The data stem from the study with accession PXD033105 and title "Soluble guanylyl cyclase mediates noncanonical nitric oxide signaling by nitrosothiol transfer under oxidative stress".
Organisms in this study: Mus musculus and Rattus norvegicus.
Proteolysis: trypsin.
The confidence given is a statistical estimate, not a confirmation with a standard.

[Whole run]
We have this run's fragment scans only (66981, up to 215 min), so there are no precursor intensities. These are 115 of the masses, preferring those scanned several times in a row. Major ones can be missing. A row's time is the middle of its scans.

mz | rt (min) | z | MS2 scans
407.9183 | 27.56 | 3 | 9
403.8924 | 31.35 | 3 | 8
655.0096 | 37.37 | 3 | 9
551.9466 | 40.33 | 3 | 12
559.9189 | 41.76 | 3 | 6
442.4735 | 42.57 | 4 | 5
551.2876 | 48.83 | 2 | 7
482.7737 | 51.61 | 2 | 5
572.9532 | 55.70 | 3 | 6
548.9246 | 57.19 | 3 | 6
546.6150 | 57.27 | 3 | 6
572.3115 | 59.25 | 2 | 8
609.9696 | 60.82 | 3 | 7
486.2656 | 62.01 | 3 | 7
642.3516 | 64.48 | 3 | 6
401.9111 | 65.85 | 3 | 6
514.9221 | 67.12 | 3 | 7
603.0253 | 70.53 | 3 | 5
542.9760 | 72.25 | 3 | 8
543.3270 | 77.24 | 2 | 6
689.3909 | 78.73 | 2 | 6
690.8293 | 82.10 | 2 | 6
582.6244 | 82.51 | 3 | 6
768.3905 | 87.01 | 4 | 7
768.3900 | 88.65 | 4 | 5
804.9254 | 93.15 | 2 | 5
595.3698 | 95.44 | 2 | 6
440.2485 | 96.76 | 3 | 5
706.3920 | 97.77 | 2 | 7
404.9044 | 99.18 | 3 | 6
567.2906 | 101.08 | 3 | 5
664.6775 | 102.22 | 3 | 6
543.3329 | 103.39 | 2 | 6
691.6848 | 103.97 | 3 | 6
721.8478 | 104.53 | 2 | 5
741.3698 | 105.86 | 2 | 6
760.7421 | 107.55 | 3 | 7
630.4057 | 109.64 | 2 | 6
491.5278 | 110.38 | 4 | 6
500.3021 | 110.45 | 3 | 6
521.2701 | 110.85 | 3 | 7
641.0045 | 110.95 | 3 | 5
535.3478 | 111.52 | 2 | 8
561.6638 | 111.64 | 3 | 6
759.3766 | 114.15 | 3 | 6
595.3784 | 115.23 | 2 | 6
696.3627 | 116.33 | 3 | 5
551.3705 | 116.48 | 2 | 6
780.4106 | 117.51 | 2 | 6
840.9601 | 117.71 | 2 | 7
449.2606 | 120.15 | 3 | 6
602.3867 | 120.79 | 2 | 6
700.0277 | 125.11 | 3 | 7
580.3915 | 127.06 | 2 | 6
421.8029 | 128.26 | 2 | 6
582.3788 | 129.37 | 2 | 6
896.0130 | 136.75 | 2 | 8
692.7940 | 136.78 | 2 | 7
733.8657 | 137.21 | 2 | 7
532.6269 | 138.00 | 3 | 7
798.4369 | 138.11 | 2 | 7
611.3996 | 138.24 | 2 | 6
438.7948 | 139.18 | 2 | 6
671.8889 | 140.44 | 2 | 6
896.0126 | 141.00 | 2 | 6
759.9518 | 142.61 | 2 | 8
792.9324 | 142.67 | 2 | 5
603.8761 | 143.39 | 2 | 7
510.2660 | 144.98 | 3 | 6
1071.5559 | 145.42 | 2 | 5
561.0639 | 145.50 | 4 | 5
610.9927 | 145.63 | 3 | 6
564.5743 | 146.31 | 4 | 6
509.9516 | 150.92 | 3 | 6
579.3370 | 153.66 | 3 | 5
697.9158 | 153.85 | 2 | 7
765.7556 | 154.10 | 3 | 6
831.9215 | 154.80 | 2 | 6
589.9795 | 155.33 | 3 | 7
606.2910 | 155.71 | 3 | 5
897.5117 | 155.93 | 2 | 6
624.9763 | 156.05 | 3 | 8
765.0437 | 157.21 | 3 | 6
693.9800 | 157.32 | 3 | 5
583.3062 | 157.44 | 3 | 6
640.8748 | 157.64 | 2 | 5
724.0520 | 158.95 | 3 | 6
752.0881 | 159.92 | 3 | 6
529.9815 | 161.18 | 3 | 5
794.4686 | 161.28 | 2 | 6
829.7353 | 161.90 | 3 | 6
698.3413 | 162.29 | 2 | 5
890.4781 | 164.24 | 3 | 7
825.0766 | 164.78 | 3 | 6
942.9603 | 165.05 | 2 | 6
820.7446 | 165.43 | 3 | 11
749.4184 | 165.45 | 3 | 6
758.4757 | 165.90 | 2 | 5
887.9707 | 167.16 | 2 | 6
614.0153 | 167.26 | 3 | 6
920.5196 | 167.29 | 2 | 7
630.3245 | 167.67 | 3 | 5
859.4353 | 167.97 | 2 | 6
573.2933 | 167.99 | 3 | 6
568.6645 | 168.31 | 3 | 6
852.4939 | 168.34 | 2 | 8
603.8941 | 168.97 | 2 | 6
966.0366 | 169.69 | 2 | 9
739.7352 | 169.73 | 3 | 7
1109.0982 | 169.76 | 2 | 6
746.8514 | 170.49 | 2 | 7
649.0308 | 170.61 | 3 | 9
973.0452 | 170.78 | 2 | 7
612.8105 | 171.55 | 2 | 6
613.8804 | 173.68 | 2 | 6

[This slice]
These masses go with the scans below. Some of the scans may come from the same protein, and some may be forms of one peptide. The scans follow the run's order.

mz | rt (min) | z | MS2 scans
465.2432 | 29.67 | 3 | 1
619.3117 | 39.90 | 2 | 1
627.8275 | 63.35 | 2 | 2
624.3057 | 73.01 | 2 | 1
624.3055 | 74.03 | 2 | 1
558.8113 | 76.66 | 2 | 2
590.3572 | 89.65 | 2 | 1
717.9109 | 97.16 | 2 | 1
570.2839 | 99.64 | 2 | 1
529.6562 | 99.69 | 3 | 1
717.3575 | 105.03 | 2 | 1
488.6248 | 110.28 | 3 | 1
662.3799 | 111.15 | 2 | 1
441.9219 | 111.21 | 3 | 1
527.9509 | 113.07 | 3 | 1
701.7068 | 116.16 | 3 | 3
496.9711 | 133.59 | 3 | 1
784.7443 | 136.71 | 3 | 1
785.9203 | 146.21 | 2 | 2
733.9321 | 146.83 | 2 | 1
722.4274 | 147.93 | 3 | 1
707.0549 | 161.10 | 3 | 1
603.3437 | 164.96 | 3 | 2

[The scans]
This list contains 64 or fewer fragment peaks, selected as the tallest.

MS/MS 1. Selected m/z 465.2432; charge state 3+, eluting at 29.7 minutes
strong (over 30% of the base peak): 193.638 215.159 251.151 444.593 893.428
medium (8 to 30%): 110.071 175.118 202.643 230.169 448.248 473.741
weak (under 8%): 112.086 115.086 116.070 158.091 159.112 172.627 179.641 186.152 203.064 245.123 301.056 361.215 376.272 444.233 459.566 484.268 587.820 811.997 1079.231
Peak assignments: y1 +R at 175.118, y3 +VS at 361.215, y4 +S at 448.248, y8 at 893.428, b1++ +[TMT6plex]-R at 193.638, b2++ +D at 251.151, b6++ at 473.741, y1-NH3 at 158.091, y2-NH3 at 245.123, b2-NH3 at 484.268, precursor-NH3+++ at 459.566, int(DS) at 203.064, imm R-NH3 at 112.086, intact tag at 230.169
Sequences that fit:
1. [TMT6plex]-RDTQTDSVSR [very strong]
Protein: Protein phosphatase 1 regulatory subunit 12A (Ppp1r12a, Q10728, Rattus norvegicus)

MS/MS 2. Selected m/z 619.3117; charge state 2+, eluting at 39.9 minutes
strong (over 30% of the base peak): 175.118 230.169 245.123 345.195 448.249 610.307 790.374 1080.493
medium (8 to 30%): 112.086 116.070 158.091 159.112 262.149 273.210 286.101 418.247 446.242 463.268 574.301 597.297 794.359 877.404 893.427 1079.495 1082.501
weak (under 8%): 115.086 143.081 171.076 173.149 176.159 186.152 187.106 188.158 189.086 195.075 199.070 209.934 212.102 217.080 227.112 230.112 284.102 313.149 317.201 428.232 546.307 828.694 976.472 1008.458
Compared with scan 1, the neutral mass is about 156.10 Da lighter. Recurring here: scan 1's y1, y4 and y8.
Peak assignments: y1 +R at 175.118, y2 +S at 262.149, y4 +SV at 448.249, y8 at 893.427, b1 +[TMT6plex]-D at 345.195, b2 +T at 446.242, b3 +Q at 574.301, b5 +TD at 790.374, b6 +S at 877.404, b7 +V at 976.472, y1-NH3 at 158.091, y2-NH3 at 245.123, b2-H2O at 428.232, a1 at 317.201, a2 at 418.247, a3 at 546.307, precursor-H2O++ at 610.307, int(SV-CO) at 159.112, int(SV) at 187.106, int(TD-CO) at 189.086, int(TD-H2O) at 199.070, int(TQ-H2O) at 212.102, int(TD) at 217.080, int(TQ) at 230.112, imm R-NH3 at 112.086, intact tag at 230.169
Sequences that fit:
1. [TMT6plex]-DTQTDSVSR [very strong]
Protein: Protein phosphatase 1 regulatory subunit 12A (Ppp1r12a, Q10728, Rattus norvegicus)

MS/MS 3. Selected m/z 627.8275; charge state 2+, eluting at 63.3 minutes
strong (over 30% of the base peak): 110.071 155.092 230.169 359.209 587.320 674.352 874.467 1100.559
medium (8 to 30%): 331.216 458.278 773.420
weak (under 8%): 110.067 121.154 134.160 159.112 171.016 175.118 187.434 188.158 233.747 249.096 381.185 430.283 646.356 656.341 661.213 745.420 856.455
Peak assignments: y1 +R at 175.118, b1 +[TMT6plex]-E at 359.209, b2 +V at 458.278, b3 +E at 587.320, b4 +S at 674.352, b4-H2O at 656.341, a1 at 331.216, a2 at 430.283, a4 at 646.356, intact tag at 230.169
Sequences that fit:
1. [TMT6plex]-EVESTSFAR [very strong]
Protein: Protein AMBP (Ambp, Q64240, Rattus norvegicus)

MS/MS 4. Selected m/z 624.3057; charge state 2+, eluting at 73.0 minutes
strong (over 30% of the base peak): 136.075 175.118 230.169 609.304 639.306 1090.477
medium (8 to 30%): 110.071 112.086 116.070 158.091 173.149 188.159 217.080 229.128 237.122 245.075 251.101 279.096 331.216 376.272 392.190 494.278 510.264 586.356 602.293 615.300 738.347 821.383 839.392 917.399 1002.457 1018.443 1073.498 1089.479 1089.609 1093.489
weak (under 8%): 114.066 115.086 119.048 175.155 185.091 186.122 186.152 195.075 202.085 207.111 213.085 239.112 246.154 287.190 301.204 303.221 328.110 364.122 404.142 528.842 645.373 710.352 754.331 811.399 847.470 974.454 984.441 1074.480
Peak assignments: y1 +R at 175.118, y2 +A at 246.154, y4 +TY at 510.264, y5 +E at 639.306, y6 +D at 754.331, y7 +Y at 917.399, b1 +[TMT6plex]-T at 331.216, b2 +Y at 494.278, b3 +D at 609.304, b4 +E at 738.347, b5 +T at 839.392, b6 +Y at 1002.457, b7 +A at 1073.498, y1-NH3 at 158.091, y2-NH3 at 229.128, y3-NH3 at 392.190, b5-H2O at 821.383, b6-H2O at 984.441, a1 at 303.221, a4 at 710.352, a5 at 811.399, a6 at 974.454, precursor-H2O++ at 615.300, int(DE-CO) at 217.080, int(DE) at 245.075, int(YD-CO) at 251.101, int(YD) at 279.096, imm R-NH3 at 112.086, imm Y at 136.075, intact tag at 230.169
Sequences that fit:
1. [TMT6plex]-TYDETYAR [very strong]
Protein: Protein phosphatase 1 regulatory subunit 12A (Ppp1r12a, Q10728, Rattus norvegicus)

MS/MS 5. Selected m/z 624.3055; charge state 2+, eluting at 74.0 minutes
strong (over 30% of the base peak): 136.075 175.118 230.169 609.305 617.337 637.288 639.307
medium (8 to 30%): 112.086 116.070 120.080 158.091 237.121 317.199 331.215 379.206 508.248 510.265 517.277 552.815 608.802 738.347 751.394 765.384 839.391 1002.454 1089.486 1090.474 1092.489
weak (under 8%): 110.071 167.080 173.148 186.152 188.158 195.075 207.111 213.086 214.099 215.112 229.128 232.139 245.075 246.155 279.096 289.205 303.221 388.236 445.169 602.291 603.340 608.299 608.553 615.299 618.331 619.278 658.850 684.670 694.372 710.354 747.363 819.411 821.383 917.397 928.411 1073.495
The same precursor as scan 4. The peaks in common include that scan's b5, b6, b7, y1, y2, y4, y5 and y7.
Peak assignments: y1 +R at 175.118, y2 +A at 246.155, y4 +TY at 510.265, y5 +E at 639.307, y7 +YD at 917.397, b1 +[TMT6plex]-T at 331.215, b3 +YD at 609.305, b4 +E at 738.347, b5 +T at 839.391, b6 +Y at 1002.454, b7 +A at 1073.495, y1-NH3 at 158.091, y2-NH3 at 229.128, b5-H2O at 821.383, a1 at 303.221, a4 at 710.354, precursor-H2O++ at 615.299, imm R-NH3 at 112.086, imm Y at 136.075, intact tag at 230.169
Sequences that fit:
1. [TMT6plex]-TYDETYAR [very strong]
Protein: Protein phosphatase 1 regulatory subunit 12A (Ppp1r12a, Q10728, Rattus norvegicus)

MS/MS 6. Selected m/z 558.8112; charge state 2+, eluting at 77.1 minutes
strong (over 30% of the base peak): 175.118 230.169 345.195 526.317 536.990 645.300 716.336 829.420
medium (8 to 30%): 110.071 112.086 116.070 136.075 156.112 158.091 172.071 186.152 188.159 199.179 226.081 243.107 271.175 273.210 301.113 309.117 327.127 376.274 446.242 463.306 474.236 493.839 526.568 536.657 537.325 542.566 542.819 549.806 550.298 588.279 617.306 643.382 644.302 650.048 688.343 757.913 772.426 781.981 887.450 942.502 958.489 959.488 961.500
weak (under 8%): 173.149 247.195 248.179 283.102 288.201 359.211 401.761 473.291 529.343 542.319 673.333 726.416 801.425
Peak assignments: y1 +R at 175.118, y2 +I at 288.201, y5 +GAL at 529.343, y6 +N at 643.382, y7 +E at 772.426, b1 +[TMT6plex]-D at 345.195, b2 +E at 474.236, b3 +N at 588.279, b4 +G at 645.300, b5 +A at 716.336, b6 +L at 829.420, b7 +I at 942.502, y1-NH3 at 158.091, y2-NH3 at 271.175, a2 at 446.242, a4 at 617.306, a5 at 688.343, a6 at 801.425, precursor-H2O++ at 549.806, precursor-NH3++ at 550.298, int(NG) at 172.071, int(NGA) at 243.107, int(ENG-H2O) at 283.102, int(ENG) at 301.113, imm R-NH3 at 112.086, intact tag at 230.169
Sequences that fit:
1. [TMT6plex]-DENGALIR [very strong]
Protein: Protein phosphatase 1 regulatory subunit 12A (Ppp1r12a, Q10728, Rattus norvegicus) (or a close relative)

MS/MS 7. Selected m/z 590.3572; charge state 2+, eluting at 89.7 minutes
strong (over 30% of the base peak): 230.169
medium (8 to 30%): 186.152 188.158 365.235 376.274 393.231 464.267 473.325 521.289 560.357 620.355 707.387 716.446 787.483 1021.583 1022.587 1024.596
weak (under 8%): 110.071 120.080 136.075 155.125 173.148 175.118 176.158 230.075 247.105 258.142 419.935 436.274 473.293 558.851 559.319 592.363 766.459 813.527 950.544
Peak assignments: y1 +K[TMT6plex] at 376.274, y2 +P at 473.325, y3 +S at 560.357, y5 +GV at 716.446, y6 +A at 787.483, b1 +[TMT6plex]-Y at 393.231, b2 +A at 464.267, b3 +G at 521.289, b4 +V at 620.355, b5 +S at 707.387, a1 at 365.235, a2 at 436.274, a4 at 592.363, imm Y at 136.075, intact tag at 230.169
Sequences that fit:
1. [TMT6plex]-YAGVSPK[TMT6plex] [very strong]
Protein: A disintegrin and metalloproteinase with thrombospondin motifs 1 (Adamts1, Q9WUQ1, Rattus norvegicus)

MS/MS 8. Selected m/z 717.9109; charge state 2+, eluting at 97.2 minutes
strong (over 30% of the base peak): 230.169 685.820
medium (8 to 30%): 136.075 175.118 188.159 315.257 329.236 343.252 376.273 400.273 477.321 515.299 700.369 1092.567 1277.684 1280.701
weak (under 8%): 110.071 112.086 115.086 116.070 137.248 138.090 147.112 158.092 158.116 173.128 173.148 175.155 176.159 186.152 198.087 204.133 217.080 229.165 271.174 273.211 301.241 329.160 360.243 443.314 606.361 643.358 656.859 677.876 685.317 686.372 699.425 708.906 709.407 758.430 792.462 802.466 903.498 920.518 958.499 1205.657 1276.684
Peak assignments: y1 +K[TMT6plex] at 376.273, y2 +T at 477.321, y3 +E at 606.361, y5 +SV at 792.462, y6 +Q at 920.518, y8 +GD at 1092.567, b1 +[TMT6plex]-L at 343.252, b2 +G at 400.273, b3 +D at 515.299, b4 +Q at 643.358, b7 +SVE at 958.499, y6-NH3 at 903.498, a1 at 315.257, precursor-H2O++ at 708.906, intact tag at 230.169, precursor-H2O++ isotope at 709.407
Sequences that fit:
1. [TMT6plex]-LGDQSVETK[TMT6plex] [very strong]
Protein: m-AAA protease-interacting protein 1, mitochondrial (Maip1, Q6AY04, Rattus norvegicus)

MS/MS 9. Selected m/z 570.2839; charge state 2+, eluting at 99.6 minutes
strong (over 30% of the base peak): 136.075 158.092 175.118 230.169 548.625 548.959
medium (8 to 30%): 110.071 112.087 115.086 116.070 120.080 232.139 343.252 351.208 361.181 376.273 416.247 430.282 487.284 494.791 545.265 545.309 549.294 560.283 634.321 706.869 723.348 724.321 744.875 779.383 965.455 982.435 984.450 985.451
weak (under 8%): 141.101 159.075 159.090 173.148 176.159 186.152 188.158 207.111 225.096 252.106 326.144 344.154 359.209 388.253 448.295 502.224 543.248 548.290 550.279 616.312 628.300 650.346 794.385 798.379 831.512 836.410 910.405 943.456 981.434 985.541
Peak assignments: y1 +R at 175.118, y3 +GE at 361.181, y6 +AYE at 724.321, b1 +[TMT6plex]-W at 416.247, b2 +A at 487.284, b3 +Y at 650.346, b4 +E at 779.383, b5 +G at 836.410, b6 +E at 965.455, y1-NH3 at 158.092, y3-NH3 at 344.154, a1 at 388.253, imm R-NH3 at 112.087, imm Y at 136.075, imm W at 159.090, intact tag at 230.169
Sequences that fit:
1. [TMT6plex]-WAYEGER [very strong]
Protein: Mevalonate kinase (Mvk, P17256, Rattus norvegicus)

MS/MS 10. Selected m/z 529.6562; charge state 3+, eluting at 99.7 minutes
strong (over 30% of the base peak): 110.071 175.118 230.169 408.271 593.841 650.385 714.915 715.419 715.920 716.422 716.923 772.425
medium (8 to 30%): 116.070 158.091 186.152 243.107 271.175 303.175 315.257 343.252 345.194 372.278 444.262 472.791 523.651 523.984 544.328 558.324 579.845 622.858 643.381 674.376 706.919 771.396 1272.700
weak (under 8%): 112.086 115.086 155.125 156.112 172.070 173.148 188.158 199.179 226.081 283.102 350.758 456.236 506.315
Relative to scan 6, the neutral mass is about 470.34 Da heavier. Recurring here: that scan's y1, y6 and y7.
Peak assignments: y1 +R at 175.118, y6 at 643.381, y7 +E at 772.425, y9++ +K[TMT6plex]D at 622.858, b1 +[TMT6plex]-L at 343.252, b2++ +K[TMT6plex] at 350.758, b3++ +D at 408.271, b4++ +E at 472.791, b6++ +NG at 558.324, b7++ +A at 593.841, b8++ +L at 650.385, b9++ +I at 706.919, y1-NH3 at 158.091, y2-NH3 at 271.175, a1 at 315.257, precursor-H2O+++ at 523.651, precursor-NH3+++ at 523.984, int(NG) at 172.070, int(NGA) at 243.107, imm R-NH3 at 112.086, intact tag at 230.169
Sequences that fit:
1. [TMT6plex]-LK[TMT6plex]DENGALIR [very strong]
Protein: Protein phosphatase 1 regulatory subunit 12A (Ppp1r12a, Q10728, Rattus norvegicus) (or a close relative)

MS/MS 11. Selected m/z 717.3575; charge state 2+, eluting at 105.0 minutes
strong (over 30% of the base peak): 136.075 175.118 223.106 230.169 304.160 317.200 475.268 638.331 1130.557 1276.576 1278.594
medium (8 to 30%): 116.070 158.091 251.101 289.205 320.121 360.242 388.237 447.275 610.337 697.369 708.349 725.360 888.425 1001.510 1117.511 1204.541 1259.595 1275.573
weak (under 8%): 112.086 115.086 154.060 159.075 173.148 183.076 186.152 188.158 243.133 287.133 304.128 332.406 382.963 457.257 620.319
Peak assignments: y1 +R at 175.118, y2 +E at 304.160, y9 at 1117.511, b1 +[TMT6plex]-S at 317.200, b2 +A at 388.237, b3 +S at 475.268, b4 +Y at 638.331, b5 +S at 725.360, b6 +Y at 888.425, b7 +L at 1001.510, b8 +E at 1130.557, b9 +E at 1259.595, y1-NH3 at 158.091, y2-NH3 at 287.133, b3-H2O at 457.257, b4-H2O at 620.319, a1 at 289.205, a2 at 360.242, a3 at 447.275, a4 at 610.337, a5 at 697.369, precursor-H2O++ at 708.349, int(AS) at 159.075, int(SY-CO) at 223.106, int(LE) at 243.133, int(SY) at 251.101, imm R-NH3 at 112.086, imm Y at 136.075, intact tag at 230.169
Sequences that fit:
1. [TMT6plex]-SASYSYLEER [very strong]
Protein: Protein phosphatase 1 regulatory subunit 12A (Ppp1r12a, Q10728, Rattus norvegicus)

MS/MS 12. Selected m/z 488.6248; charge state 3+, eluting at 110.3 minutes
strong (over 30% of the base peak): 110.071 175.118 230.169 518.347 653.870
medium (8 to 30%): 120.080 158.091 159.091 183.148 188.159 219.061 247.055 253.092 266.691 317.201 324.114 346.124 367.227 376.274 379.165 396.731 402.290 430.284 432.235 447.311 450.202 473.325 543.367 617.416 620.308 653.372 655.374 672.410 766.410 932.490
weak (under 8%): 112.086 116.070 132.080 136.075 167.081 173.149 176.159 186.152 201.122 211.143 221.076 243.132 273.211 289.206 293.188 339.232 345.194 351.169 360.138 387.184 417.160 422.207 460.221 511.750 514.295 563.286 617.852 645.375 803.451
Peak assignments: y1 +R at 175.118, y2++ +K[TMT6plex] at 266.691, y4++ +ME at 396.731, b1 +[TMT6plex]-S at 317.201, b2 +L at 430.284, b3 +L at 543.367, b4 +E at 672.410, b5 +M at 803.451, b6 +E at 932.490, b7++ +K[TMT6plex] at 645.375, y1-NH3 at 158.091, a1 at 289.206, a2 at 402.290, imm R-NH3 at 112.086, intact tag at 230.169
Sequences that fit:
1. [TMT6plex]-SLLEMEK[TMT6plex]R [very strong]
Protein: Protein phosphatase 1 regulatory subunit 12A (Ppp1r12a, Q10728, Rattus norvegicus)

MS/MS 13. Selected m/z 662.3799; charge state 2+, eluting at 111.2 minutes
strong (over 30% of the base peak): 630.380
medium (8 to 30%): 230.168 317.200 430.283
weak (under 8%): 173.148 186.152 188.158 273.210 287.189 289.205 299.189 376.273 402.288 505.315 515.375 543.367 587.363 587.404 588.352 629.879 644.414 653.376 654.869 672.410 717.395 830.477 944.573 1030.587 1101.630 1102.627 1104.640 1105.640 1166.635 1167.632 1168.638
Compared with scan 12, the neutral mass is about 140.11 Da lighter. Shared peaks include scan 12's b1, b2, b3 and b4.
Peak assignments: y1 +K[TMT6plex] at 376.273, y2 +E at 505.315, b1 +[TMT6plex]-S at 317.200, b2 +L at 430.283, b3 +L at 543.367, b4 +E at 672.410, y3-CH4SO at 588.352, y4-CH4SO at 717.395, y5-CH4SO at 830.477, a1 at 289.205, a2 at 402.288, a3 at 515.375, a4 at 644.414, precursor-CH4SO++ at 630.380, precursor-H2O++ at 653.376, intact tag at 230.168
Sequences that fit:
1. [TMT6plex]-SLLEM[Oxidation]EK[TMT6plex] [very strong]
Protein: Protein phosphatase 1 regulatory subunit 12A (Ppp1r12a, Q10728, Rattus norvegicus)

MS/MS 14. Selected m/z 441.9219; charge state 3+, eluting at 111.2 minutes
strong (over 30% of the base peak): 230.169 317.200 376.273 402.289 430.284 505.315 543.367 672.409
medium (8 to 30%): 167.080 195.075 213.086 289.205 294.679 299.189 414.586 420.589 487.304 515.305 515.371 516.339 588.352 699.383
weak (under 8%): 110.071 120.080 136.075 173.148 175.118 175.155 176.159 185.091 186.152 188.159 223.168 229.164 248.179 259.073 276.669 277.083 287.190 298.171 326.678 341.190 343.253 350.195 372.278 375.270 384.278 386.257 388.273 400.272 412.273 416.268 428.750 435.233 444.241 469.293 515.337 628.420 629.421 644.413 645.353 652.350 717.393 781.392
The same neutral mass as scan 13, in a different charge state and at about the same time. The peaks in common include scan 13's b1, b2, b3, b4, y1 and y2.
Peak assignments: y1 +K[TMT6plex] at 376.273, y2 +E at 505.315, y3 +M[Oxidation] at 652.350, y3++ at 326.678, y4 +E at 781.392, b1 +[TMT6plex]-S at 317.200, b2 +L at 430.284, b3 +L at 543.367, b4 +E at 672.409, y2-H2O at 487.304, y3-CH4SO at 588.352, y3-CH4SO++ at 294.679, y4-CH4SO at 717.393, b2-H2O at 412.273, a1 at 289.205, a2 at 402.289, a3 at 515.371, a4 at 644.413, precursor-CH4SO+++ at 420.589, int(EM[Oxidation]-H2O) at 259.073, int(EM[Oxidation]) at 277.083, intact tag at 230.169
Sequences that fit:
1. [TMT6plex]-SLLEM[Oxidation]EK[TMT6plex] [very strong]
Protein: Protein phosphatase 1 regulatory subunit 12A (Ppp1r12a, Q10728, Rattus norvegicus)

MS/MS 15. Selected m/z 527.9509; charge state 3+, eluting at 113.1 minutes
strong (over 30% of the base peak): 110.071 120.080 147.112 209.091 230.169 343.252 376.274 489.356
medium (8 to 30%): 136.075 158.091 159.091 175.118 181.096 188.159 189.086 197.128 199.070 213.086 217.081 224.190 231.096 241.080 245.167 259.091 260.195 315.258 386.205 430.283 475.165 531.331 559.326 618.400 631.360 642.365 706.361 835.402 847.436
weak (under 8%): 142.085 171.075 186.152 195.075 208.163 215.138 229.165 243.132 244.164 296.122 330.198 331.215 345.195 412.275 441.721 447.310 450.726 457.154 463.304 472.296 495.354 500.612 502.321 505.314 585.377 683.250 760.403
Peak assignments: y1 +K[TMT6plex] at 376.274, y2 +L at 489.356, y3 +E at 618.400, b1 +[TMT6plex]-I at 343.252, b2 +S at 430.283, b3 +E at 559.326, b4 +M[Oxidation] at 706.361, b5 +E at 835.402, b2-H2O at 412.275, b4-CH4SO at 642.365, a1 at 315.258, a3 at 531.331, intact tag at 230.169
Sequences that fit:
1. [TMT6plex]-ISEM[Oxidation]EEELK[TMT6plex] [very strong]
Protein: Protein phosphatase 1 regulatory subunit 12A (Ppp1r12a, Q10728, Rattus norvegicus)

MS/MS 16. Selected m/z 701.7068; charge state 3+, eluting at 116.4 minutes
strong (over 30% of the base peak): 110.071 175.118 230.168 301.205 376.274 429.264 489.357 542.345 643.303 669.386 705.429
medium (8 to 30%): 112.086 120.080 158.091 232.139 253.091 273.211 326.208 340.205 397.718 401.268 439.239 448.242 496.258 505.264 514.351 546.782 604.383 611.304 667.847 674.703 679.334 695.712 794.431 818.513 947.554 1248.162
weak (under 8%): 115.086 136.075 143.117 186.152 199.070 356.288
Peak assignments: y1 +K[TMT6plex] at 376.274, y2 +L at 489.357, y3 +D at 604.383, y4 +T at 705.429, y5 +L at 818.513, y6 +E at 947.554, b1 +[TMT6plex]-A at 301.205, b2 +Q at 429.264, b3 +L at 542.345, b4++ +H at 340.205, b5 +D at 794.431, b5++ at 397.718, b6++ +T at 448.242, b7++ +N at 505.264, b9++ +M[Oxidation]E at 643.303, b6-H2O++ at 439.239, b7-H2O++ at 496.258, a1 at 273.211, a2 at 401.268, a3 at 514.351, int(HD) at 253.091, imm H at 110.071, intact tag at 230.168
Sequences that fit:
1. [TMT6plex]-AQLHDTNM[Oxidation]ELTDLK[TMT6plex] [very strong]
Protein: Protein phosphatase 1 regulatory subunit 12A (Ppp1r12a, Q10728, Rattus norvegicus)

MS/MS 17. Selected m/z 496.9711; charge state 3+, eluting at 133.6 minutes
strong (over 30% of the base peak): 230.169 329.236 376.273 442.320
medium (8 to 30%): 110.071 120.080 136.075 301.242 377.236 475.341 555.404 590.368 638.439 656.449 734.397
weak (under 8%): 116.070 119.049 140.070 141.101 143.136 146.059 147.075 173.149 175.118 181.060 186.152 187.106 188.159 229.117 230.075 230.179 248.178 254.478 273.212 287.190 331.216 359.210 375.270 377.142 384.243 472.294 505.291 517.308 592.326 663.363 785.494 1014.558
Peak assignments: y1 +K[TMT6plex] at 376.273, y2 +V at 475.341, y3 +D at 590.368, b1 +[TMT6plex]-V at 329.236, b2 +L at 442.320, b3 +I at 555.404, b4 +T at 656.449, b5 +E at 785.494, b7 +ND at 1014.558, b4-H2O at 638.439, a1 at 301.242, int(ND) at 230.075, intact tag at 230.169
Sequences that fit:
1. [TMT6plex]-VLITENDVK[TMT6plex] [very strong]
Protein: ATPase WRNIP1 (Wrnip1, Q8CG07, Rattus norvegicus)

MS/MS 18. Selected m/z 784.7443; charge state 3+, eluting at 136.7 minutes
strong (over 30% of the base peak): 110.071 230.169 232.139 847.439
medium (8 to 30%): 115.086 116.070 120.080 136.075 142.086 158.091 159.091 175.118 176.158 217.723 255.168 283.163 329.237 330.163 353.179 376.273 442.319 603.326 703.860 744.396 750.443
Peak assignments: y1 +R at 175.118, y8 at 847.439, b1 +[TMT6plex]-V at 329.237, b2 +I at 442.319, b5 +HGN at 750.443, b10++ at 603.326, b12++ +NS at 703.860, y1-NH3 at 158.091, b13-H2O++ at 744.396, imm H at 110.071, imm W at 159.091, intact tag at 230.169
Sequences that fit:
1. [TMT6plex]-VIHGNPSGVDNSVSTWGGALR [strong]
Protein: Mevalonate kinase (Mvk, P17256, Rattus norvegicus)

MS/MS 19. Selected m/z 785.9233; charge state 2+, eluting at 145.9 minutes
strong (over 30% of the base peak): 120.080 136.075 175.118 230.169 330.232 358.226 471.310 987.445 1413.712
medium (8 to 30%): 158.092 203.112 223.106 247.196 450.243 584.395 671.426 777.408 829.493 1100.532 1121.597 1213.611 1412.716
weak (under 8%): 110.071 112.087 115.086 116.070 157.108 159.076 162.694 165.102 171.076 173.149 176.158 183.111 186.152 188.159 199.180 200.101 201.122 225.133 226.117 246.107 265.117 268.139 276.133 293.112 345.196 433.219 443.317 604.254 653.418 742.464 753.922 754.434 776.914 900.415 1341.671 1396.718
Peak assignments: y1 +R at 175.118, y3 +FQ at 450.243, y7 at 900.415, y8 +S at 987.445, y9 +L at 1100.532, y10 +L at 1213.611, b1 +[TMT6plex]-Q at 358.226, b2 +L at 471.310, b3 +L at 584.395, b4 +S at 671.426, b5 +A at 742.464, b6 +S at 829.493, b8 +YE at 1121.597, b10 +FQ at 1396.718, y1-H2O at 157.108, y1-NH3 at 158.092, y3-NH3 at 433.219, b4-H2O at 653.418, a1 at 330.232, a2 at 443.317, precursor-H2O++ at 776.914, precursor-NH3++ at 777.408, int(SA) at 159.076, int(LS-H2O) at 183.111, int(LS) at 201.122, int(SAS) at 246.107, int(YE-CO) at 265.117, int(FQ) at 276.133, int(YE) at 293.112, imm R-NH3 at 112.087, imm F at 120.080, imm Y at 136.075, intact tag at 230.169
Sequences that fit:
1. [TMT6plex]-QLLSASYEFQR [very strong]
Protein: m-AAA protease-interacting protein 1, mitochondrial (Maip1, Q6AY04, Rattus norvegicus)

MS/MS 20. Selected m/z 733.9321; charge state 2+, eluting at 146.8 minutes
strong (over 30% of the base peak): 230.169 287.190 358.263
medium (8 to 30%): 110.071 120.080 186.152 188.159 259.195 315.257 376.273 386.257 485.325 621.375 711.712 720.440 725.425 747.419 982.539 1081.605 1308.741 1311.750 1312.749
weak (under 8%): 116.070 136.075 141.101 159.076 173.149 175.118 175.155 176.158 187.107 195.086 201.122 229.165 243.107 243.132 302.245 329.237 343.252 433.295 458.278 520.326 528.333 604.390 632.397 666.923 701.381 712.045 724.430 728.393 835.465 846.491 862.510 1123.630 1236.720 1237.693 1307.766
Peak assignments: y1 +K[TMT6plex] at 376.273, y2 +G at 433.295, y3 +S at 520.326, y4 +T at 621.375, y5 +V at 720.440, y6 +D at 835.465, y7 +F at 982.539, y8 +V at 1081.605, b1 +[TMT6plex]-G at 287.190, b2 +V at 386.257, b3 +V at 485.325, b4 +F at 632.397, b5 +D at 747.419, b6 +V at 846.491, a1 at 259.195, a2 at 358.263, precursor-NH3++ at 725.425, int(VT) at 201.122, imm F at 120.080, intact tag at 230.169
Sequences that fit:
1. [TMT6plex]-GVVFDVTSGK[TMT6plex] [very strong]
Protein: Neudesin (Nenf, Q6IUR5, Rattus norvegicus)

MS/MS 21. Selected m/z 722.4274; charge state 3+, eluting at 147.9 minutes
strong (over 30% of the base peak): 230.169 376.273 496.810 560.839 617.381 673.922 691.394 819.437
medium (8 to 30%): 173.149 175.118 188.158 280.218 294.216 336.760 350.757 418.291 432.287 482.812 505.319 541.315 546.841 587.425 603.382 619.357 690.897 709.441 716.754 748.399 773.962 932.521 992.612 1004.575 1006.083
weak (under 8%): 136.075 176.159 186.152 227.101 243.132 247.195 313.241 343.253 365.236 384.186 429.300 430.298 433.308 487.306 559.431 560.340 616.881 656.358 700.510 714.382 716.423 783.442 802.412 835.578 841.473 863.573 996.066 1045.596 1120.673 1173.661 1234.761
Peak assignments: y1 +K[TMT6plex] at 376.273, y2 +E at 505.319, y3 +N at 619.357, y4 +E at 748.399, y5 +A at 819.437, y6 +L at 932.521, y7 +I at 1045.596, y8 +Q at 1173.661, b1 +[TMT6plex]-K[TMT6plex] at 587.425, b1++ at 294.216, b2 +L at 700.510, b2++ at 350.757, b3 +Y at 863.573, b3++ at 432.287, b4 +E at 992.612, b4++ at 496.810, b5 +Q at 1120.673, b5++ at 560.839, b6++ +I at 617.381, b7++ +L at 673.922, b8++ +A at 709.441, b9++ +E at 773.962, y2-H2O at 487.306, y5-NH3 at 802.412, a1 at 559.431, a3 at 835.578, precursor-H2O+++ at 716.423, precursor-NH3+++ at 716.754, imm Y at 136.075, intact tag at 230.169
Sequences that fit:
1. [TMT6plex]-K[TMT6plex]LYEQILAENEK[TMT6plex] [very strong]
Protein: Protein phosphatase 1 regulatory subunit 12A (Ppp1r12a, Q10728, Rattus norvegicus)

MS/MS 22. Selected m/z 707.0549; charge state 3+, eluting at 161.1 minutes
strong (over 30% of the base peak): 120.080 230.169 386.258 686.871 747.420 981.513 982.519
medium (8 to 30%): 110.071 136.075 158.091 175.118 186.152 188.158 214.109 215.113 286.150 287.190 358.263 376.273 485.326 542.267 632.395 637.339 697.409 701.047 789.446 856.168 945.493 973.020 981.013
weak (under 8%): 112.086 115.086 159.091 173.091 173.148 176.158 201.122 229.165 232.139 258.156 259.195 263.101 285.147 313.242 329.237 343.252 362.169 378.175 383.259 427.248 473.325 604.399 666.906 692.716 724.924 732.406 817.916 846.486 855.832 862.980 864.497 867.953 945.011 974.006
Against scan 20, the neutral mass is about 652.29 Da heavier. Recurring here: that scan's b1, b2, b3, b4, b5 and b6.
Peak assignments: y1 +R at 175.118, y2 +G at 232.139, y4 +FY at 542.267, y9++ at 637.339, y10++ +V at 686.871, y12++ +FD at 817.916, b1 +[TMT6plex]-G at 287.190, b2 +V at 386.258, b3 +V at 485.326, b4 +F at 632.395, b5 +D at 747.420, b6 +V at 846.486, b10++ at 724.924, b11++ +E at 789.446, b12++ +F at 862.980, b14++ +YG at 973.020, y1-NH3 at 158.091, y2-NH3 at 215.113, y3-NH3 at 378.175, a1 at 259.195, a2 at 358.263, a4 at 604.399, precursor-H2O+++ at 701.047, int(VT) at 201.122, int(FD) at 263.101, int(VFD) at 362.169, imm R-NH3 at 112.086, imm F at 120.080, imm Y at 136.075, intact tag at 230.169
Sequences that fit:
1. [TMT6plex]-GVVFDVTSGK[TMT6plex]EFYGR [very strong]
Protein: Neudesin (Nenf, Q6IUR5, Rattus norvegicus)

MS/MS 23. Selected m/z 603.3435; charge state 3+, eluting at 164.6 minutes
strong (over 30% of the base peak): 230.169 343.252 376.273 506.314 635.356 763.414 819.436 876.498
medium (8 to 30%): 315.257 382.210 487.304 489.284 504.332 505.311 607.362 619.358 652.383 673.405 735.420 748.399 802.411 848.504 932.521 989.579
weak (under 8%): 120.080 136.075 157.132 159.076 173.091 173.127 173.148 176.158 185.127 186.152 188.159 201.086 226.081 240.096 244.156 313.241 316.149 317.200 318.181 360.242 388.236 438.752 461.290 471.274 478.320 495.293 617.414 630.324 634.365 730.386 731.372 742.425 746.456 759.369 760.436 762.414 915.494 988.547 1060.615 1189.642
Relative to scan 21, the neutral mass is about 357.25 Da lighter. Shared peaks include scan 21's y1, y2, y3, y4, y5 and y6. Moved by the same mass: scan 21's b2 to 343.252 (b1 here), b3 to 506.314 (b2 here), b4 to 635.356 (b3 here), b5 to 763.414 (b4 here).
Peak assignments: y1 +K[TMT6plex] at 376.273, y2 +E at 505.311, y3 +N at 619.358, y4 +E at 748.399, y5 +A at 819.436, y6 +L at 932.521, b1 +[TMT6plex]-L at 343.252, b2 +Y at 506.314, b3 +E at 635.356, b4 +Q at 763.414, b5 +I at 876.498, b6 +L at 989.579, b7 +A at 1060.615, y2-H2O at 487.304, y2-H2O++ at 244.156, y4-H2O at 730.386, y4-NH3 at 731.372, y5-NH3 at 802.411, y6-NH3 at 915.494, a1 at 315.257, a2 at 478.320, a3 at 607.362, a4 at 735.420, a5 at 848.504, int(LA-CO) at 157.132, int(AE-CO) at 173.091, int(LA) at 185.127, int(AE) at 201.086, imm Y at 136.075, intact tag at 230.169
Sequences that fit:
1. [TMT6plex]-LYEQILAENEK[TMT6plex] [very strong]
Protein: Protein phosphatase 1 regulatory subunit 12A (Ppp1r12a, Q10728, Rattus norvegicus)
Likely interfering peptide: [TMT6plex]-SATLASIDAELQK[TMT6plex], 3+, precursor 602.35. Ions: b2 at 388.236, b3 at 489.284, y2 at 504.332, y3 at 617.414, b5 at 673.405, y4 at 746.456, b6 at 760.436, b8 at 988.547

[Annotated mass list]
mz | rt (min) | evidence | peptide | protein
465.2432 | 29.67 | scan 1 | [TMT6plex]-RDTQTDSVSR | Ppp1r12a
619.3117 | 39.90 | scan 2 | [TMT6plex]-DTQTDSVSR | Ppp1r12a
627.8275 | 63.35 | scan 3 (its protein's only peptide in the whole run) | [TMT6plex]-EVESTSFAR | Ambp (rests on one peptide)
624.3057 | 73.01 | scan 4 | [TMT6plex]-TYDETYAR | Ppp1r12a
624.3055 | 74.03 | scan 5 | [TMT6plex]-TYDETYAR | Ppp1r12a
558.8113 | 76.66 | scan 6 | [TMT6plex]-DENGALIR | Ppp1r12a (or a close relative)
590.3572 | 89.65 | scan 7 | [TMT6plex]-YAGVSPK[TMT6plex] | Adamts1
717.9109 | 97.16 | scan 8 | [TMT6plex]-LGDQSVETK[TMT6plex] | Maip1
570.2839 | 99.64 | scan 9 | [TMT6plex]-WAYEGER | Mvk
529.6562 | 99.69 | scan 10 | [TMT6plex]-LK[TMT6plex]DENGALIR | Ppp1r12a (or a close relative)
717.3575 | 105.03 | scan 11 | [TMT6plex]-SASYSYLEER | Ppp1r12a
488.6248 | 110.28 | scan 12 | [TMT6plex]-SLLEMEK[TMT6plex]R | Ppp1r12a
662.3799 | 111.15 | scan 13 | [TMT6plex]-SLLEM[Oxidation]EK[TMT6plex] | Ppp1r12a
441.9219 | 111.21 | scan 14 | [TMT6plex]-SLLEM[Oxidation]EK[TMT6plex] | Ppp1r12a
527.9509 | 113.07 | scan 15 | [TMT6plex]-ISEM[Oxidation]EEELK[TMT6plex] | Ppp1r12a
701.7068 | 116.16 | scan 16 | [TMT6plex]-AQLHDTNM[Oxidation]ELTDLK[TMT6plex] | Ppp1r12a
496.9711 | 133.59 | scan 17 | [TMT6plex]-VLITENDVK[TMT6plex] | Wrnip1
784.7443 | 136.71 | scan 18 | [TMT6plex]-VIHGNPSGVDNSVSTWGGALR | Mvk
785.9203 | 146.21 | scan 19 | [TMT6plex]-QLLSASYEFQR | Maip1
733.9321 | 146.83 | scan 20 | [TMT6plex]-GVVFDVTSGK[TMT6plex] | Nenf
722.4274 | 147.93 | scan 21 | [TMT6plex]-K[TMT6plex]LYEQILAENEK[TMT6plex] | Ppp1r12a
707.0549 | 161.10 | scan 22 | [TMT6plex]-GVVFDVTSGK[TMT6plex]EFYGR | Nenf
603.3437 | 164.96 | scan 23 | [TMT6plex]-LYEQILAENEK[TMT6plex] | Ppp1r12a

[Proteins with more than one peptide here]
- Scans 1, 2, 4, 5, 6, 10, 11, 12, 13, 14, 15, 16, 21 and 23: 12 peptides of Protein phosphatase 1 regulatory subunit 12A (Ppp1r12a, Q10728, Rattus norvegicus). These scans cover residues 762-769, 882-891, 910-919, 936-947, 950-963, 980-987, 996-1004 and 1016-1025 of its 1032 residues. 2 of the peptides could also come from a close relative.
- Scans 8 and 19: 2 peptides of m-AAA protease-interacting protein 1, mitochondrial (Maip1, Q6AY04, Rattus norvegicus). These scans cover residues 250-269 of its 291 residues.
- Scans 9 and 18: 2 peptides of Mevalonate kinase (Mvk, P17256, Rattus norvegicus). These scans cover residues 188-215 of its 395 residues.
- Scans 20 and 22: 2 peptides of Neudesin (Nenf, Q6IUR5, Rattus norvegicus). These scans cover residues 69-83 of its 171 residues.